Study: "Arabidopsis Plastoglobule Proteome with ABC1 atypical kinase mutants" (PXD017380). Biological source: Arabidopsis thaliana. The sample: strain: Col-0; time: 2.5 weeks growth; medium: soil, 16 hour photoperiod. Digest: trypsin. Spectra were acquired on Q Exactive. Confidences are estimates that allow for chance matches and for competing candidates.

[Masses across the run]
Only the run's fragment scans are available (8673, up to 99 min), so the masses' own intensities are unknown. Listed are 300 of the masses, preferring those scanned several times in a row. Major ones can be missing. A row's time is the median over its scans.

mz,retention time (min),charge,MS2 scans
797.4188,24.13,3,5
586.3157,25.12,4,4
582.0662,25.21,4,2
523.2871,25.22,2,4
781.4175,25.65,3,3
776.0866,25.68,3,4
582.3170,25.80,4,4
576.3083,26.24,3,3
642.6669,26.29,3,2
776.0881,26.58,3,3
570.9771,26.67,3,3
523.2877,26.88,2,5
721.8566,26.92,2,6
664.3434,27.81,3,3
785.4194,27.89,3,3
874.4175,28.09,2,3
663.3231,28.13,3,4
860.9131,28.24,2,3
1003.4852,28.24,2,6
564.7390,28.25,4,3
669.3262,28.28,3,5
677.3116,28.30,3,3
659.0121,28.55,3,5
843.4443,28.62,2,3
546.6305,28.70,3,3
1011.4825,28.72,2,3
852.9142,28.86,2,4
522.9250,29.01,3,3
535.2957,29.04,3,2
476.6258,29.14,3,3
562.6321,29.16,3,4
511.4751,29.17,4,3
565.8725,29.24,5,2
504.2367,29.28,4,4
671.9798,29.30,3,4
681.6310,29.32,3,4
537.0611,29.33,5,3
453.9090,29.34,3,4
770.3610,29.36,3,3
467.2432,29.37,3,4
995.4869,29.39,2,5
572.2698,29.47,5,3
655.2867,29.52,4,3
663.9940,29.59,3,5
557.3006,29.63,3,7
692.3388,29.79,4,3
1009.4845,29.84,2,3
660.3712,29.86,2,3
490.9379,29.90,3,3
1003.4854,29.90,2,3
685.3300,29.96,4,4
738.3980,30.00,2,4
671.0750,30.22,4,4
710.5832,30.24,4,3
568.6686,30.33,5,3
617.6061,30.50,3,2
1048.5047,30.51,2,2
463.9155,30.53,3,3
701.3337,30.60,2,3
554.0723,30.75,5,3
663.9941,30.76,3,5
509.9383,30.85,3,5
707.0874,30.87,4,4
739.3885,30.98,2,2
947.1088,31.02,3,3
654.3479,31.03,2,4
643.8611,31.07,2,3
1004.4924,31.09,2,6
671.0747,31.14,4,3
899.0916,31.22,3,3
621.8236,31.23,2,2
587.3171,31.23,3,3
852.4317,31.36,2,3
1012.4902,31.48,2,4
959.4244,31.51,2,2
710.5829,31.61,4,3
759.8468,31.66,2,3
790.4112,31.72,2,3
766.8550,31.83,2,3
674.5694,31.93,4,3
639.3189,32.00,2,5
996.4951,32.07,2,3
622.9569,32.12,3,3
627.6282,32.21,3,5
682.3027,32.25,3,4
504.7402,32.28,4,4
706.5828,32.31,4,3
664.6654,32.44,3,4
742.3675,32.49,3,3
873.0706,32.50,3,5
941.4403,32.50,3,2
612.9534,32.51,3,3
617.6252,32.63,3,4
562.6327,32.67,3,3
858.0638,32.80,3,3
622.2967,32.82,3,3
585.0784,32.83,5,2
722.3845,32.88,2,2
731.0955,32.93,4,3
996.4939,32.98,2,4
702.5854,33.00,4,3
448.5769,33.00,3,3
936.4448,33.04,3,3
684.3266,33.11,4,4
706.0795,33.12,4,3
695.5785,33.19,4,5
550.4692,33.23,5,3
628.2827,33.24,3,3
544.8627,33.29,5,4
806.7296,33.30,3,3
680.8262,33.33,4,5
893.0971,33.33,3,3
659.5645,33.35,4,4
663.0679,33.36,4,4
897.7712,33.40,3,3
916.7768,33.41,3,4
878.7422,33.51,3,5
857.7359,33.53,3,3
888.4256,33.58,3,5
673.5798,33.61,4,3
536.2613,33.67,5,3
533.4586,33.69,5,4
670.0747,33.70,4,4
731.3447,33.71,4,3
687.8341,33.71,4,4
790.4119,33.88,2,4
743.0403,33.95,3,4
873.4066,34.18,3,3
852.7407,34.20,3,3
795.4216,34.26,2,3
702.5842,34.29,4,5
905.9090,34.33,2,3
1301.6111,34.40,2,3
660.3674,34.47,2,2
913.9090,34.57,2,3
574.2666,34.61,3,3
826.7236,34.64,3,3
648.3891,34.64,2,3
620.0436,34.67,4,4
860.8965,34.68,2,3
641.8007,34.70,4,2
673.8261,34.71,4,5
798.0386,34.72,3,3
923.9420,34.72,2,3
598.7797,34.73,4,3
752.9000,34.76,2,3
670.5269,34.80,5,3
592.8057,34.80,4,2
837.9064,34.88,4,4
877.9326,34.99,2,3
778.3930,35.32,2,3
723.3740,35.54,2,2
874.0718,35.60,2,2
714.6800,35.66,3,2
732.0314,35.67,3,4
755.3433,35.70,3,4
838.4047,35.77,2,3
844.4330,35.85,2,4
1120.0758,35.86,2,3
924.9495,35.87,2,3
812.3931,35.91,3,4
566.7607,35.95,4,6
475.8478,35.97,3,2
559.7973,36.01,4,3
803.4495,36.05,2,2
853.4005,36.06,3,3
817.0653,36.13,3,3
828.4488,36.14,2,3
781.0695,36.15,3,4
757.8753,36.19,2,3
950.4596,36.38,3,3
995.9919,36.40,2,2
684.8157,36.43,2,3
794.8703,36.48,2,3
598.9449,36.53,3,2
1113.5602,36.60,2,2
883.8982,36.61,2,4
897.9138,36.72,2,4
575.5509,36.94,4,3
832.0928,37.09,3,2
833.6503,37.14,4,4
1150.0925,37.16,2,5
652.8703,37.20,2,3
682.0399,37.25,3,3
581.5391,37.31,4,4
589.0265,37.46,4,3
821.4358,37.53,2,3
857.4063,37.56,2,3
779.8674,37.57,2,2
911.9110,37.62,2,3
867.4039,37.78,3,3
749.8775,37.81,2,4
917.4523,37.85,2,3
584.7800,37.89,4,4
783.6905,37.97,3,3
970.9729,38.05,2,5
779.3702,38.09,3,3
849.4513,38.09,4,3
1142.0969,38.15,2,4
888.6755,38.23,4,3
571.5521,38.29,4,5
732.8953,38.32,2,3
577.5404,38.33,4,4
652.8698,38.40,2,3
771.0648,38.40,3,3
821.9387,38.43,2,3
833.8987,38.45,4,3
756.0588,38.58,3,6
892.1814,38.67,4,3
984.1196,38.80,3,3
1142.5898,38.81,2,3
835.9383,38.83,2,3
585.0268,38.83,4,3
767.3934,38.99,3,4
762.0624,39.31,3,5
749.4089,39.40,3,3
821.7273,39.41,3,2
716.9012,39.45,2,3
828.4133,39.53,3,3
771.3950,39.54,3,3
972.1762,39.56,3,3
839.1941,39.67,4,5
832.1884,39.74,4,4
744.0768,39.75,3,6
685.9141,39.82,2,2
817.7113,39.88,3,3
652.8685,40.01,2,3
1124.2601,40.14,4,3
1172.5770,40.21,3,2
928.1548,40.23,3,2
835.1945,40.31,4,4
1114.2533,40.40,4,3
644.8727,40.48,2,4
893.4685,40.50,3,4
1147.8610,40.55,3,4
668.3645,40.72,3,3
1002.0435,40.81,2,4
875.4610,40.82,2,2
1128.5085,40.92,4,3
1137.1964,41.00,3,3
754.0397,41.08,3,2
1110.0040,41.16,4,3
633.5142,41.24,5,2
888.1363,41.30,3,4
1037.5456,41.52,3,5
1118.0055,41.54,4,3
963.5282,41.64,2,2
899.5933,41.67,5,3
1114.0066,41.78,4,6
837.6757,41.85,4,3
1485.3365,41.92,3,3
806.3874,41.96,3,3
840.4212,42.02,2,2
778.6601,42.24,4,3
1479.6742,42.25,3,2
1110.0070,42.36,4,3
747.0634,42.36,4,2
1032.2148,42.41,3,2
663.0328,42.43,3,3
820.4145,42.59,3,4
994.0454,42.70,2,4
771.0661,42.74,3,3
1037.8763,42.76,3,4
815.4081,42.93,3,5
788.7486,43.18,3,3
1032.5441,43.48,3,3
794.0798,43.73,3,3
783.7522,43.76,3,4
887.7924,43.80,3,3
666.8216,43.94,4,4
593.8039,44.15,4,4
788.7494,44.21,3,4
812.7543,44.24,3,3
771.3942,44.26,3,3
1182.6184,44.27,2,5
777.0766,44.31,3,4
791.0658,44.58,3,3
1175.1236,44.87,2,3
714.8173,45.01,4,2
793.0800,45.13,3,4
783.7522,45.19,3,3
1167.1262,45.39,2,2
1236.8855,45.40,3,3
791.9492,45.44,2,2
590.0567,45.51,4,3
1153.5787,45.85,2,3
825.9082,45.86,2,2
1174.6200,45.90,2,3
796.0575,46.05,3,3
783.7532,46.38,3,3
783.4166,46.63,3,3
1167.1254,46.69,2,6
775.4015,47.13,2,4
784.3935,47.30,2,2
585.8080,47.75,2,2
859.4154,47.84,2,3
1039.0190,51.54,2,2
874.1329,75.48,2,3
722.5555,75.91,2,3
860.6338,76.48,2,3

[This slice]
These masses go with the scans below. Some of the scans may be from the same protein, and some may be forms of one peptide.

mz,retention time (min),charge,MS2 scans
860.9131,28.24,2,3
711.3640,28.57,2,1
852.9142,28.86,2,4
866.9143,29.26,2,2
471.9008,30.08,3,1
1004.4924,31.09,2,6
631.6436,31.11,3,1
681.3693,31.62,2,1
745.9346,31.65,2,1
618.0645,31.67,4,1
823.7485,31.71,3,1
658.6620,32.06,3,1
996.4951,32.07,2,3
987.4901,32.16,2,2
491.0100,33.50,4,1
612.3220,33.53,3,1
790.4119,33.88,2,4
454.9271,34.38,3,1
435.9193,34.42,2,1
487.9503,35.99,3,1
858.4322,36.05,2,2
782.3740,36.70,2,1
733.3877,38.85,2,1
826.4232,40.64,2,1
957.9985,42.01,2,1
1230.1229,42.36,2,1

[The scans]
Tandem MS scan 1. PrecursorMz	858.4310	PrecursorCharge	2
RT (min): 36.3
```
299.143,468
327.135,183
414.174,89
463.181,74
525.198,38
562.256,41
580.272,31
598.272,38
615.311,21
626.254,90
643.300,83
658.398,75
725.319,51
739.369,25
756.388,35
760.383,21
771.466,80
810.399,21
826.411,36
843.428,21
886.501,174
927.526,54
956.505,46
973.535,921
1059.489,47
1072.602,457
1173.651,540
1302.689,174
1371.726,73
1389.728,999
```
Proposed sequence: YYSETVSS(fo)LNNVLAK
Estimated probability: 90%
Fragment ions: 1389.73 (y13); 973.54 (y9); 1173.65 (y11); 299.14 (a2); 1072.60 (y10); 327.14 (b2); 1302.69 (y12); 886.50 (y8); 626.25 (b5-H2O); 1371.73 (y13-H2O); 725.32 (b6-H2O); 956.51 (y9-NH3); 525.20 (b4-H2O)

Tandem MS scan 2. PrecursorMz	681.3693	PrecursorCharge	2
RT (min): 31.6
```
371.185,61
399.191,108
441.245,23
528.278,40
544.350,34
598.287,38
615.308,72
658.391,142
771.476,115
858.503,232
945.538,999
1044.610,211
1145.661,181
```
Proposed sequence: SETVSSLNNVLAK
Estimated probability: 99%
Fragment ions: 945.54 (y9); 858.50 (y8); 1044.61 (y10); 1145.66 (y11); 658.39 (y6); 771.48 (y7); 399.19 (b4-H2O); 544.35 (y5); 441.25 (internal LNNV)

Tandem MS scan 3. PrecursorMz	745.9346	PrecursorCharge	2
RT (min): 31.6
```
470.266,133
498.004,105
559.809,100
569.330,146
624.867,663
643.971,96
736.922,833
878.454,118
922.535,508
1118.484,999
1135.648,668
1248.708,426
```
Proposed sequence: EIINVK(cam)SFIDKK
Estimated probability: 20%
Alternatives: EIINVKSFIDK(cam)K, 15%
Localization is not certain.
Fragment ions, assuming the first: 736.92 (p-H2O++); 1135.65 (y9); 624.87 (y10++); 922.54 (y7); 1248.71 (y10); 569.33 (b5); 470.27 (b4); 559.81 (y9-NH3++)

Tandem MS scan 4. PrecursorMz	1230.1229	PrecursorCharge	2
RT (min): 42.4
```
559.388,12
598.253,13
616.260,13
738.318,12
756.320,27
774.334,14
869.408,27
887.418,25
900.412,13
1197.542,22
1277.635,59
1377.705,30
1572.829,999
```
Proposed sequence: EAQDTATGIPVVNDSTWDSLVLK
Estimated probability: 60%
Fragment ions: 1572.83 (y14); 1277.64 (y11); 756.32 (b8-H2O); 869.41 (b9-H2O); 887.42 (b9); 774.33 (b8); 598.25 (b6-H2O); 616.26 (b6); 559.39 (y5)

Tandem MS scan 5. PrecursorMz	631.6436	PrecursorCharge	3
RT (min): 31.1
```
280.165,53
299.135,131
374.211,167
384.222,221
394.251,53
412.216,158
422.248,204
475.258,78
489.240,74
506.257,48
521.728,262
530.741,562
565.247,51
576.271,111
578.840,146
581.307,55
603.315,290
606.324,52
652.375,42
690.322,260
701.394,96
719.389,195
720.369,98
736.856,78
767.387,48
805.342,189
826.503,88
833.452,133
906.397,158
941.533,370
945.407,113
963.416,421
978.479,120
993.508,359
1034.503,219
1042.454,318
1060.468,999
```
Proposed sequence: GGPPLPSGGLPGTDNSDQAR
Estimated probability: 99%
Fragment ions: 1060.47 (y10); 530.74 (y10++); 963.42 (y9); 1042.45 (y10-H2O); 521.73 (y10-H2O++); 690.32 (y6); 805.34 (y7); 374.21 (y3); 906.40 (y8); 412.22 (internal PSGGL); 833.45 (b10); 299.14 (internal PSGG); 945.41 (y9-H2O); 576.27 (y5); 720.37 (b9); 489.24 (y4); 606.32 (b7)

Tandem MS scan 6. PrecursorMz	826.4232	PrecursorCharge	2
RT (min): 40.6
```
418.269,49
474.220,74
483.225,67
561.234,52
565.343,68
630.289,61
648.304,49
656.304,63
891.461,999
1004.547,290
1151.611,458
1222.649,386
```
Proposed sequence: not identified

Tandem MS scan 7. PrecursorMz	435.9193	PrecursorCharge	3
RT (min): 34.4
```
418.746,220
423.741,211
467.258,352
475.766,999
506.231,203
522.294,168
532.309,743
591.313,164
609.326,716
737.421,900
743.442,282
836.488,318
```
Proposed sequence: EIINVKSFIDK
Estimated probability: 99%
Fragment ions: 475.77 (y8++); 737.42 (y6); 532.31 (y9++); 609.33 (y5); 467.26 (y8-NH3++); 836.49 (y7); 418.75 (y7++); 522.29 (y4); 591.31 (y5-H2O)

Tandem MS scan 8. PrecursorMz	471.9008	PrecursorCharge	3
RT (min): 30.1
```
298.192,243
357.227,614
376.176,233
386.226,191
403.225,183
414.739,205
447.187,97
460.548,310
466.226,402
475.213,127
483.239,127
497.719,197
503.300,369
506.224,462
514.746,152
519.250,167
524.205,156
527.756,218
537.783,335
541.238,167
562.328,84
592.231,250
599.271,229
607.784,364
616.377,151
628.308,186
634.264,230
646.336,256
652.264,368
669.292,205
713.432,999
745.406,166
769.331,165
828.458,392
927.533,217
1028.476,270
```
Proposed sequence: KAWPYVQNDLR with an aluminium ion in place of three protons (+23.958 Da) (unlocalised)
Estimated probability: 90%
Fragment ions: 506.22 (y8-NH3++); 466.23 (p-NH3+++); 652.26 (y5-NH3); 607.78 (y9++); 1028.48 (y8); 646.34 (b5); 376.18 (y6-NH3++); 599.27 (y9-NH3++); 669.29 (y5); 386.23 (b3); 541.24 (y4); 745.41 (b6); 524.21 (y4-NH3); 514.75 (y8++)

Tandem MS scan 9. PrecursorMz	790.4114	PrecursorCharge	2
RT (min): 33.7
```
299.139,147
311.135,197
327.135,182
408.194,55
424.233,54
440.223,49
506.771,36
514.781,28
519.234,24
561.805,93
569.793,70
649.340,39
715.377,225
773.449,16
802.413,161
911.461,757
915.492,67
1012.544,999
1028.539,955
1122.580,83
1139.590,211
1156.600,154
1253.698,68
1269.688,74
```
Proposed sequence: FYIQP(ox)LSPTEAAAR
Estimated probability: 40%
Fragment ions: 1028.54 (y10); 715.38 (y7); 1139.59 (y11-NH3); 311.14 (b2); 802.41 (y8); 1156.60 (y11); 1269.69 (y12); 569.79 (y11-H2O++); 915.49 (y9); 514.78 (y10++)

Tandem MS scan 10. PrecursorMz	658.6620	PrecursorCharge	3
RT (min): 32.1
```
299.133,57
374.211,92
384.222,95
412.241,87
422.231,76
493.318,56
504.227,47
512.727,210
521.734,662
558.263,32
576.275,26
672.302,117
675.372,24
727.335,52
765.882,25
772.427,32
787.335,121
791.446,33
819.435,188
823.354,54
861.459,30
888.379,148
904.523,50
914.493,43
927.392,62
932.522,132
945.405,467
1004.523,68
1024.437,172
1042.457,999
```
Proposed sequence: VGGPPLPSGGLPGTDNSD(-h2o)QAR
Estimated probability: 25%
Alternatives: VGGPPLPSGGLPGTD(-h2o)NSDQAR, 10%
Localization is not certain.
Fragment ions, assuming the first: 1042.46 (y10); 521.73 (y10++); 945.41 (y9); 512.73 (y10-H2O++); 819.44 (b10); 1024.44 (y10-H2O); 888.38 (y8); 932.52 (b11); 787.34 (y7); 672.30 (y6); 374.21 (y3); 927.39 (y9-H2O); 299.13 (internal PSGG); 727.34 (y15++); 904.52 (a11); 791.45 (a10); 558.26 (y5)

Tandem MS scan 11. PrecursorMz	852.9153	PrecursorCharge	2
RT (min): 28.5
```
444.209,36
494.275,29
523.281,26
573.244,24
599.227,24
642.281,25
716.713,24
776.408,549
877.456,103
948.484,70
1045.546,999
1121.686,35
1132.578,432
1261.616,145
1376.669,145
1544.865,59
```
Proposed sequence: LNTDESPATPGQYGVR
Estimated probability: 99%
Fragment ions: 1045.55 (y10); 776.41 (y7); 1132.58 (y11); 1376.67 (y13); 1261.62 (y12); 877.46 (y8); 948.48 (y9); 444.21 (b4); 494.28 (y4); 523.28 (y10++); 642.28 (b6-H2O); 573.24 (b5)

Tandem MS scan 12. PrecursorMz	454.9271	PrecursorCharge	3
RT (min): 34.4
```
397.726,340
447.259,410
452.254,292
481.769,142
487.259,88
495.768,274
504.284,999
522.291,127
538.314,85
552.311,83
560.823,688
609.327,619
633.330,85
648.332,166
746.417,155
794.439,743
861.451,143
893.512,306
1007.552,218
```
Relative to scan 7, this peptide measures about 57.02 Da heavier. Recurring here: that scan's y4 and y5. Shifted by that mass, divided by the ion's charge: scan 7's y6 to 794.44, y7 to 893.51, y7++ to 447.26, y8++ to 504.28, y9++ to 560.82.
Proposed sequence: EIINVK(cam)SFIDK
Estimated probability: 90%
Fragment ions: 504.28 (y8++); 794.44 (y6); 560.82 (y9++); 609.33 (y5); 447.26 (y7++); 397.73 (y6++); 893.51 (y7); 452.25 (b4-H2O); 495.77 (y8-NH3++); 1007.55 (y8); 522.29 (y4); 552.31 (b5-NH3)

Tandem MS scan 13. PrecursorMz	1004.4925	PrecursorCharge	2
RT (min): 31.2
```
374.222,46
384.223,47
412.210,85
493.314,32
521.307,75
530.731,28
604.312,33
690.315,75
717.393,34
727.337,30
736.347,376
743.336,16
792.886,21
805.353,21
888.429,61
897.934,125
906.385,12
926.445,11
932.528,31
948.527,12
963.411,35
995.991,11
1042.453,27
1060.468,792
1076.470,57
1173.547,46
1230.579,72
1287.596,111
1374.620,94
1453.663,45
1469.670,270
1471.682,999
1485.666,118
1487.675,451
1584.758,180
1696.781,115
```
Proposed sequence: VGGP(ox)PLPSGGLPGTDNSDQAR
Estimated probability: 35%
Alternatives: VGGPP(ox)LPSGGLPGTDNSDQAR, 35%
Localization is not certain.
Fragment ions, assuming the first: 1471.68 (y15); 1060.47 (y10); 736.35 (y15++); 1584.76 (y16); 897.93 (y18++); 1287.60 (y13); 1374.62 (y14); 690.32 (y6); 1230.58 (y12); 1173.55 (y11); 1453.66 (y15-H2O); 963.41 (y9); 727.34 (y15-H2O++); 530.73 (y10++); 1042.45 (y10-H2O); 792.89 (y16++); 805.35 (y7); 948.53 (b11); 906.39 (y8); 995.99 (p-NH3++); 926.45 (y19++)

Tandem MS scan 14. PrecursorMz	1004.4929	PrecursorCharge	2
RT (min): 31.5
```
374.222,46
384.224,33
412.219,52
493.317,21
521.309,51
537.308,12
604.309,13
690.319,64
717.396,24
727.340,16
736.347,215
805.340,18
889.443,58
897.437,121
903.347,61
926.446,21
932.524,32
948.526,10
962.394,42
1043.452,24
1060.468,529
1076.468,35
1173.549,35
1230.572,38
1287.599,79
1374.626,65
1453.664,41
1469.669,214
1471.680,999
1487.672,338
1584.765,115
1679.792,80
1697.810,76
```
Against scan 5, this peptide measures about 115.06 Da heavier. Recurring here: scan 5's y6, y7 and y10. Shifted by that mass: that scan's b10 to 948.53 (b11 here).
Proposed sequence: VGGPP(ox)LPSGGLPGTDNSDQAR
Estimated probability: 70%
Fragment ions: 1471.68 (y15); 1060.47 (y10); 736.35 (y15++); 1584.77 (y16); 1679.79 (y17-H2O); 1287.60 (y13); 1697.81 (y17); 1374.63 (y14); 690.32 (y6); 412.22 (internal PSGGL); 1453.66 (y15-H2O); 1230.57 (y12); 1173.55 (y11); 1043.45 (y10-NH3); 926.45 (y19++); 805.34 (y7); 727.34 (y15-H2O++); 537.31 (b6); 948.53 (b11)

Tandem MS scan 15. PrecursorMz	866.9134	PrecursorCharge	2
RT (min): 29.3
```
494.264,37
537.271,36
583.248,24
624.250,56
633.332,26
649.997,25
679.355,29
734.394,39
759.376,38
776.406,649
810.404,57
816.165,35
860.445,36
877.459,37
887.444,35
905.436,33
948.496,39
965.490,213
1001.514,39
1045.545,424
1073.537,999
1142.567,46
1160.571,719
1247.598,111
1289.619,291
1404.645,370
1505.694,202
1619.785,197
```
Relative to scan 11, this peptide measures about 28.00 Da heavier. Shared peaks include scan 11's y7, y8, y9 and y10. Shifted by that mass: scan 11's y11 to 1160.57, y12 to 1289.62, y13 to 1404.65.
Proposed sequence: LNTDES(fo)PATPGQYGVR
Estimated probability: 70%
Alternatives: LNTDESPAT(fo)PGQYGVR, 15%
Localization is not certain.
Fragment ions, assuming the first: 1160.57 (y11); 776.41 (y7); 1045.55 (y10); 1404.65 (y13); 1289.62 (y12); 1505.69 (y14); 1142.57 (y11-H2O); 948.50 (y9); 759.38 (y7-NH3); 877.46 (y8); 679.36 (y6)

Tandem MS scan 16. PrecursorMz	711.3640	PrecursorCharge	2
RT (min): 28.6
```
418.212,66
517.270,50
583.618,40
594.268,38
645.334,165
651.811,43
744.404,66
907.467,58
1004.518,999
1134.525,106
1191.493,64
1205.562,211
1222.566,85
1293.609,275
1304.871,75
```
Proposed sequence: KAW(diox)PYVQNDLR
Estimated probability: 90%
Fragment ions: 1004.52 (y8); 1293.61 (y10); 1205.56 (y9-NH3); 645.33 (y5); 1134.53 (b9); 1222.57 (y9); 744.40 (y6); 418.21 (b3); 907.47 (y7); 517.27 (y4)

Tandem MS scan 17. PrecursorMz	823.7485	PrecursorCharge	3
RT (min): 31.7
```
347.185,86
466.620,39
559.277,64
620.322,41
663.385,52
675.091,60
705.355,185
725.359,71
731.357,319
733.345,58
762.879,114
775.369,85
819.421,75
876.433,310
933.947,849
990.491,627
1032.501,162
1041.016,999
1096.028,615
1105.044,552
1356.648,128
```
Proposed sequence: LFQTIDNLDYAARSKSSPDAEK
Estimated probability: 90%
Fragment ions: 1041.02 (y19++); 933.95 (y17++); 990.49 (y18++); 1096.03 (y20-H2O++); 1105.04 (y20++); 876.43 (y16++); 705.36 (y13++); 1032.50 (y19-NH3++); 762.88 (y14++); 819.42 (y15++); 559.28 (y5); 733.35 (y7)

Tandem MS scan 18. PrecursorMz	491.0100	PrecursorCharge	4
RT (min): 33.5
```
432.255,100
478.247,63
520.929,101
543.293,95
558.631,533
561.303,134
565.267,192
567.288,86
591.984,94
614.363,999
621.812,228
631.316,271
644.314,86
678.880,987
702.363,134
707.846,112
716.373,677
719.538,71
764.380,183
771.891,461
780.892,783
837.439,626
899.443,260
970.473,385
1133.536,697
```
Proposed sequence: STVLEGLKYANSHEWVK
Estimated probability: 99%
Fragment ions: 780.89 (y13++); 1133.54 (y9); 716.37 (y12++); 837.44 (y14++); 558.63 (y14+++); 771.89 (y13-H2O++); 970.47 (y8); 631.32 (y10++); 899.44 (y7); 561.30 (y4); 707.85 (y12-NH3++); 520.93 (y13+++); 432.26 (y3); 543.29 (y4-H2O)

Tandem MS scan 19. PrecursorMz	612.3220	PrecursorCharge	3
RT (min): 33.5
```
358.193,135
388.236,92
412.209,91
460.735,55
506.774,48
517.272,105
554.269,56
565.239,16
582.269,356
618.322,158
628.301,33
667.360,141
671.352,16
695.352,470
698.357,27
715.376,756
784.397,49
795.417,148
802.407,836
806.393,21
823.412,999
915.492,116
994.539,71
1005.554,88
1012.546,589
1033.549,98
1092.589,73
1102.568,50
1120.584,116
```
Proposed sequence: DRFYIQPLSPTEAAAR
Estimated probability: 99%
Fragment ions: 823.41 (b6); 802.41 (y8); 715.38 (y7); 1012.55 (y10); 695.35 (b5); 582.27 (b4); 618.32 (y6); 795.42 (a6); 667.36 (a5); 358.19 (y7++); 915.49 (y9); 1120.58 (b9); 517.27 (y5); 1033.55 (b8); 412.21 (b6++); 1005.55 (a8); 1092.59 (a9); 994.54 (y10-H2O); 460.74 (b7++); 1102.57 (b9-H2O); 784.40 (y8-H2O); 506.77 (y10++); 806.39 (b6-NH3); 565.24 (b4-NH3)

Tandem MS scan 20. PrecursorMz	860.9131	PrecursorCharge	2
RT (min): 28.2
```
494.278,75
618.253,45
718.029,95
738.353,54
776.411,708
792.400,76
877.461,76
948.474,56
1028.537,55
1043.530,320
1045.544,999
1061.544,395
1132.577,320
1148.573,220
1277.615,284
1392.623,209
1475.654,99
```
Compared with scan 11, the neutral mass is about 16.00 Da heavier. Shared peaks include scan 11's y4, y7, y8 and y9. Shifted by that mass: that scan's y10 to 1061.54, y11 to 1148.57, y12 to 1277.62.
Proposed sequence: LNTDESP(ox)ATPGQYGVR
Estimated probability: 70%
Fragment ions: 776.41 (y7); 1061.54 (y10); 1043.53 (y10-H2O); 1277.62 (y12); 1148.57 (y11); 1392.62 (y13); 1475.65 (y14-H2O); 877.46 (y8); 494.28 (y4); 948.47 (y9); 738.35 (y14-H2O++)

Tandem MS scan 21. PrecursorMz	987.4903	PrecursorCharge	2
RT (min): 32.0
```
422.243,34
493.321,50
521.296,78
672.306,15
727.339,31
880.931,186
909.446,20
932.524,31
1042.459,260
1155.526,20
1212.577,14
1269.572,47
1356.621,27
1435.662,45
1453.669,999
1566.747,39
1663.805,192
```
Proposed sequence: VGGPPLPSGGLPGTDNSD(-h2o)QAR
Estimated probability: 65%
Alternatives: VGGPPLPSGGLPGTDNS(-h2o)DQAR, 10%; VGGPPLPSGGLPGTD(-h2o)NSDQAR, 10%
Localization is not certain.
Fragment ions, assuming the first: 1453.67 (y15); 1042.46 (y10); 1663.81 (y17); 880.93 (y18++); 1269.57 (y13); 1435.66 (y15-H2O); 1566.75 (y16); 727.34 (y15++); 932.52 (b11); 1356.62 (y14); 909.45 (y19++); 1155.53 (y11); 672.31 (y6); 1212.58 (y12)

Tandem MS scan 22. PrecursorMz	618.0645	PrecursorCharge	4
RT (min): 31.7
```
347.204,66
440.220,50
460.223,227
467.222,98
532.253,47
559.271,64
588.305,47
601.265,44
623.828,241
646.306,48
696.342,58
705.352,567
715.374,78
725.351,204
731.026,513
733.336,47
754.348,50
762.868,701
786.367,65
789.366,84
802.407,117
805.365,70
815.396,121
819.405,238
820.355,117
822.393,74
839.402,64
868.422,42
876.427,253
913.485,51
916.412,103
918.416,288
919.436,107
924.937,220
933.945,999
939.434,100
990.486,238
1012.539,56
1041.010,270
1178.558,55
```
Same neutral mass as scan 17, at another charge and at about the same time. Shared peaks include that scan's y7, y13++, y14++, y15++, y16++, y17++, y18++ and y19++.
Proposed sequence: LFQTIDNLDYAARSKSSPDAEK
Estimated probability: 99%
Fragment ions: 933.95 (y17++); 762.87 (y14++); 705.35 (y13++); 1041.01 (y19++); 876.43 (y16++); 623.83 (y12++); 819.41 (y15++); 990.49 (y18++); 924.94 (y17-H2O++); 815.40 (b7-NH3); 559.27 (y5); 696.34 (y13-H2O++); 754.35 (y14-NH3++); 646.31 (y6); 588.31 (y11++); 733.34 (y7)

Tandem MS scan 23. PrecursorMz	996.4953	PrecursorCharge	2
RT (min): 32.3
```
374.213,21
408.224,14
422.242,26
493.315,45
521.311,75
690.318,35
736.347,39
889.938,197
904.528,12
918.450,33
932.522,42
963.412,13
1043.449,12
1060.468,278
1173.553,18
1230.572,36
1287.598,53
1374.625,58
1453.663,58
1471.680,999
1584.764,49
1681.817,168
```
Against scan 5, the neutral mass is about 99.07 Da heavier. The peaks in common include scan 5's y3, y6, y9 and y10. Shifted by that mass: scan 5's b10 to 932.52 (b11 here).
Proposed sequence: VGGPPLPSGGLPGTDNSDQAR
Estimated probability: 99%
Fragment ions: 1471.68 (y15); 1060.47 (y10); 889.94 (y18++); 1681.82 (y17); 521.31 (b6); 1453.66 (y15-H2O); 1374.63 (y14); 1287.60 (y13); 1584.76 (y16); 493.32 (a6); 932.52 (b11); 736.35 (y15++); 1230.57 (y12); 690.32 (y6); 918.45 (y19++); 374.21 (y3); 1173.55 (y11); 408.22 (b5); 963.41 (y9); 1043.45 (y10-NH3); 904.53 (a11)

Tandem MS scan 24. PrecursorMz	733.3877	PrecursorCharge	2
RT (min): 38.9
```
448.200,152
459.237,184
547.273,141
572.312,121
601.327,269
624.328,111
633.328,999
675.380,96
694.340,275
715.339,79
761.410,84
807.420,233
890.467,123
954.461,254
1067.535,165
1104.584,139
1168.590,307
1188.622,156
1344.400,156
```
Proposed sequence: SIPTIM(ox)IFVN(deam)GEK
Estimated probability: 95%
Fragment ions: 633.33 (y11++); 1168.59 (y10); 694.34 (y6); 601.33 (y11-CH4SO++); 954.46 (y8); 807.42 (y7); 1067.54 (y9); 448.20 (y4); 547.27 (y5); 890.47 (y8-CH4SO); 572.31 (internal PTIM(ox)I); 624.33 (y11-H2O++)

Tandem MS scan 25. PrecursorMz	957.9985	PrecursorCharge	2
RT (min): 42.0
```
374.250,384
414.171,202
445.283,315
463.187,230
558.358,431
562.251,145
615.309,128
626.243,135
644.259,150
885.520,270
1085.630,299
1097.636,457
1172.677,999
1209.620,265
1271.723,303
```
Proposed sequence: YYSETVSSLNNVLAK(cam)LG
Estimated probability: 35%
Fragment ions: 1172.68 (y11); 558.36 (y5); 445.28 (y4); 1271.72 (y12); 1085.63 (y10); 885.52 (y8); 414.17 (b3); 644.26 (b5); 626.24 (b5-H2O)

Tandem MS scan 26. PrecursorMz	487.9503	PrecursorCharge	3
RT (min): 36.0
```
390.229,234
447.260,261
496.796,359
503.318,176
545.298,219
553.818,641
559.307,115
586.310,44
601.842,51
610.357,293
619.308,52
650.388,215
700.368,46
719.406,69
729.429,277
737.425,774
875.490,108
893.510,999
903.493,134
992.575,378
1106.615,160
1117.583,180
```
Compared with scan 12, the neutral mass is about 99.07 Da heavier. Shifted by that mass, divided by the ion's charge: that scan's y6 to 893.51 (y7 here), y6++ to 447.26 (y7++ here), y7 to 992.58 (y8 here), y7++ to 496.80 (y8++ here), y8 to 1106.62 (y9 here).
Proposed sequence: EIINVK(fo)SFIDKK
Estimated probability: 90%
Fragment ions: 893.51 (y7); 737.43 (y6); 553.82 (y9++); 992.58 (y8); 496.80 (y8++); 610.36 (y10++); 447.26 (y7++); 390.23 (y3); 545.30 (y9-NH3++); 650.39 (y5); 503.32 (y4); 1106.62 (y9); 875.49 (y7-H2O); 719.41 (y6-H2O); 601.84 (y10-NH3++)

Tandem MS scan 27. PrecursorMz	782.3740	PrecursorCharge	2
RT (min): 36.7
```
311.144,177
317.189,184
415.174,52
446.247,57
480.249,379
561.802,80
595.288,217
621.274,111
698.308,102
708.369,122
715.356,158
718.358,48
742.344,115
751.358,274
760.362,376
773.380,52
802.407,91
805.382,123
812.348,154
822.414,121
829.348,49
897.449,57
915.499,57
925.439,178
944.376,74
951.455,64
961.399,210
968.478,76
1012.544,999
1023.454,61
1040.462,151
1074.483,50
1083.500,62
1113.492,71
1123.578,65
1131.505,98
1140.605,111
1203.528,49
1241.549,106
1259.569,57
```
Proposed sequence: LFQTIDNLDYAAR plus an aluminium ion in place of three protons (+23.958 Da), site not determined
Estimated probability: 90%
Fragment ions: 595.29 (y5); 961.40 (y8); 317.19 (y3); 805.38 (y7-NH3); 708.37 (y6); 822.41 (y7); 742.34 (b6); 944.38 (y8-NH3); 951.46 (b8-H2O); 773.38 (p-H2O++); 1074.48 (y9)

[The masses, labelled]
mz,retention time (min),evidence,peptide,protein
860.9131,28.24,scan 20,LNTDESP(ox)ATPGQYGVR (uncertain),"At1g03680, if the peptide is right"
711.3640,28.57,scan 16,KAW(diox)PYVQNDLR,PSBQ2 (or a close relative)
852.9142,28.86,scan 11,LNTDESPATPGQYGVR,At1g03680
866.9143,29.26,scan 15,LNTDES(fo)PATPGQYGVR (site uncertain),At1g03680
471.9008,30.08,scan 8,"KAWPYVQNDLR plus an aluminium ion in place of three protons (+23.958 Da), site not determined",PSBQ2 (or a close relative)
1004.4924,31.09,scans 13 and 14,VGGPP(ox)LPSGGLPGTDNSDQAR (uncertain),"PSBQ2, if the peptide is right"
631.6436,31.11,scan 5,GGPPLPSGGLPGTDNSDQAR,PSBQ2
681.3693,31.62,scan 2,SETVSSLNNVLAK,PSBQ2
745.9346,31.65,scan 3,EIINVK(cam)SFIDKK (only a guess),"PSBQ2, if the peptide is right"
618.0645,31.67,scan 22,LFQTIDNLDYAARSKSSPDAEK,PSBQ2
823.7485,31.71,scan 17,LFQTIDNLDYAARSKSSPDAEK,PSBQ2
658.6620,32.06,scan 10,VGGPPLPSGGLPGTDNSD(-h2o)QAR (only a guess),"PSBQ2, if the peptide is right"
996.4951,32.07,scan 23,VGGPPLPSGGLPGTDNSDQAR,PSBQ2
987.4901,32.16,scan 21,VGGPPLPSGGLPGTDNSD(-h2o)QAR (site uncertain),PSBQ2
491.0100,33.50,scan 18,STVLEGLKYANSHEWVK,GDH1
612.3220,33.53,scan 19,DRFYIQPLSPTEAAAR,PSBQ2
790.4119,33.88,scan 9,FYIQP(ox)LSPTEAAAR (only a guess),"PSBQ2, if the peptide is right"
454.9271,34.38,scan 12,EIINVK(cam)SFIDK,PSBQ2
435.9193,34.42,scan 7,EIINVKSFIDK,PSBQ2
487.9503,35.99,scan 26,EIINVK(fo)SFIDKK,PSBQ2
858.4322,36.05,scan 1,YYSETVSS(fo)LNNVLAK,PSBQ2
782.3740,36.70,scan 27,LFQTIDNLDYAAR with an aluminium ion in place of three protons (+23.958 Da) (unlocalised),PSBQ2
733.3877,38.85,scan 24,SIPTIM(ox)IFVN(deam)GEK,At1g03680
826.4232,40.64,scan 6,unlabelled,-
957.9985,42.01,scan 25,YYSETVSSLNNVLAK(cam)LG (only a guess),"PSBQ2, if the peptide is right"
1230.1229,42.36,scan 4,EAQDTATGIPVVNDSTWDSLVLK (uncertain),"At1g03680, if the peptide is right"

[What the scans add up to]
- Scans 1, 2, 5, 7, 8, 12, 16, 17, 19, 21, 22, 23, 26 and 27: 10 peptides of Oxygen-evolving enhancer protein 3-2, chloroplastic (PSBQ2, Q41932). These scans cover residues 89-109, 117-132, 139-160 and 192-228 of its 230 residues. 1 of the peptides could also come from a close relative. Scans 3, 9, 10, 13, 14 and 25 may belong here too.
- Scans 11, 15 and 24: 2 peptides of Thioredoxin M1, chloroplastic (At1g03680, O48737). These scans cover residues 130-158 of its 179 residues. Scans 4 and 20 may belong here too.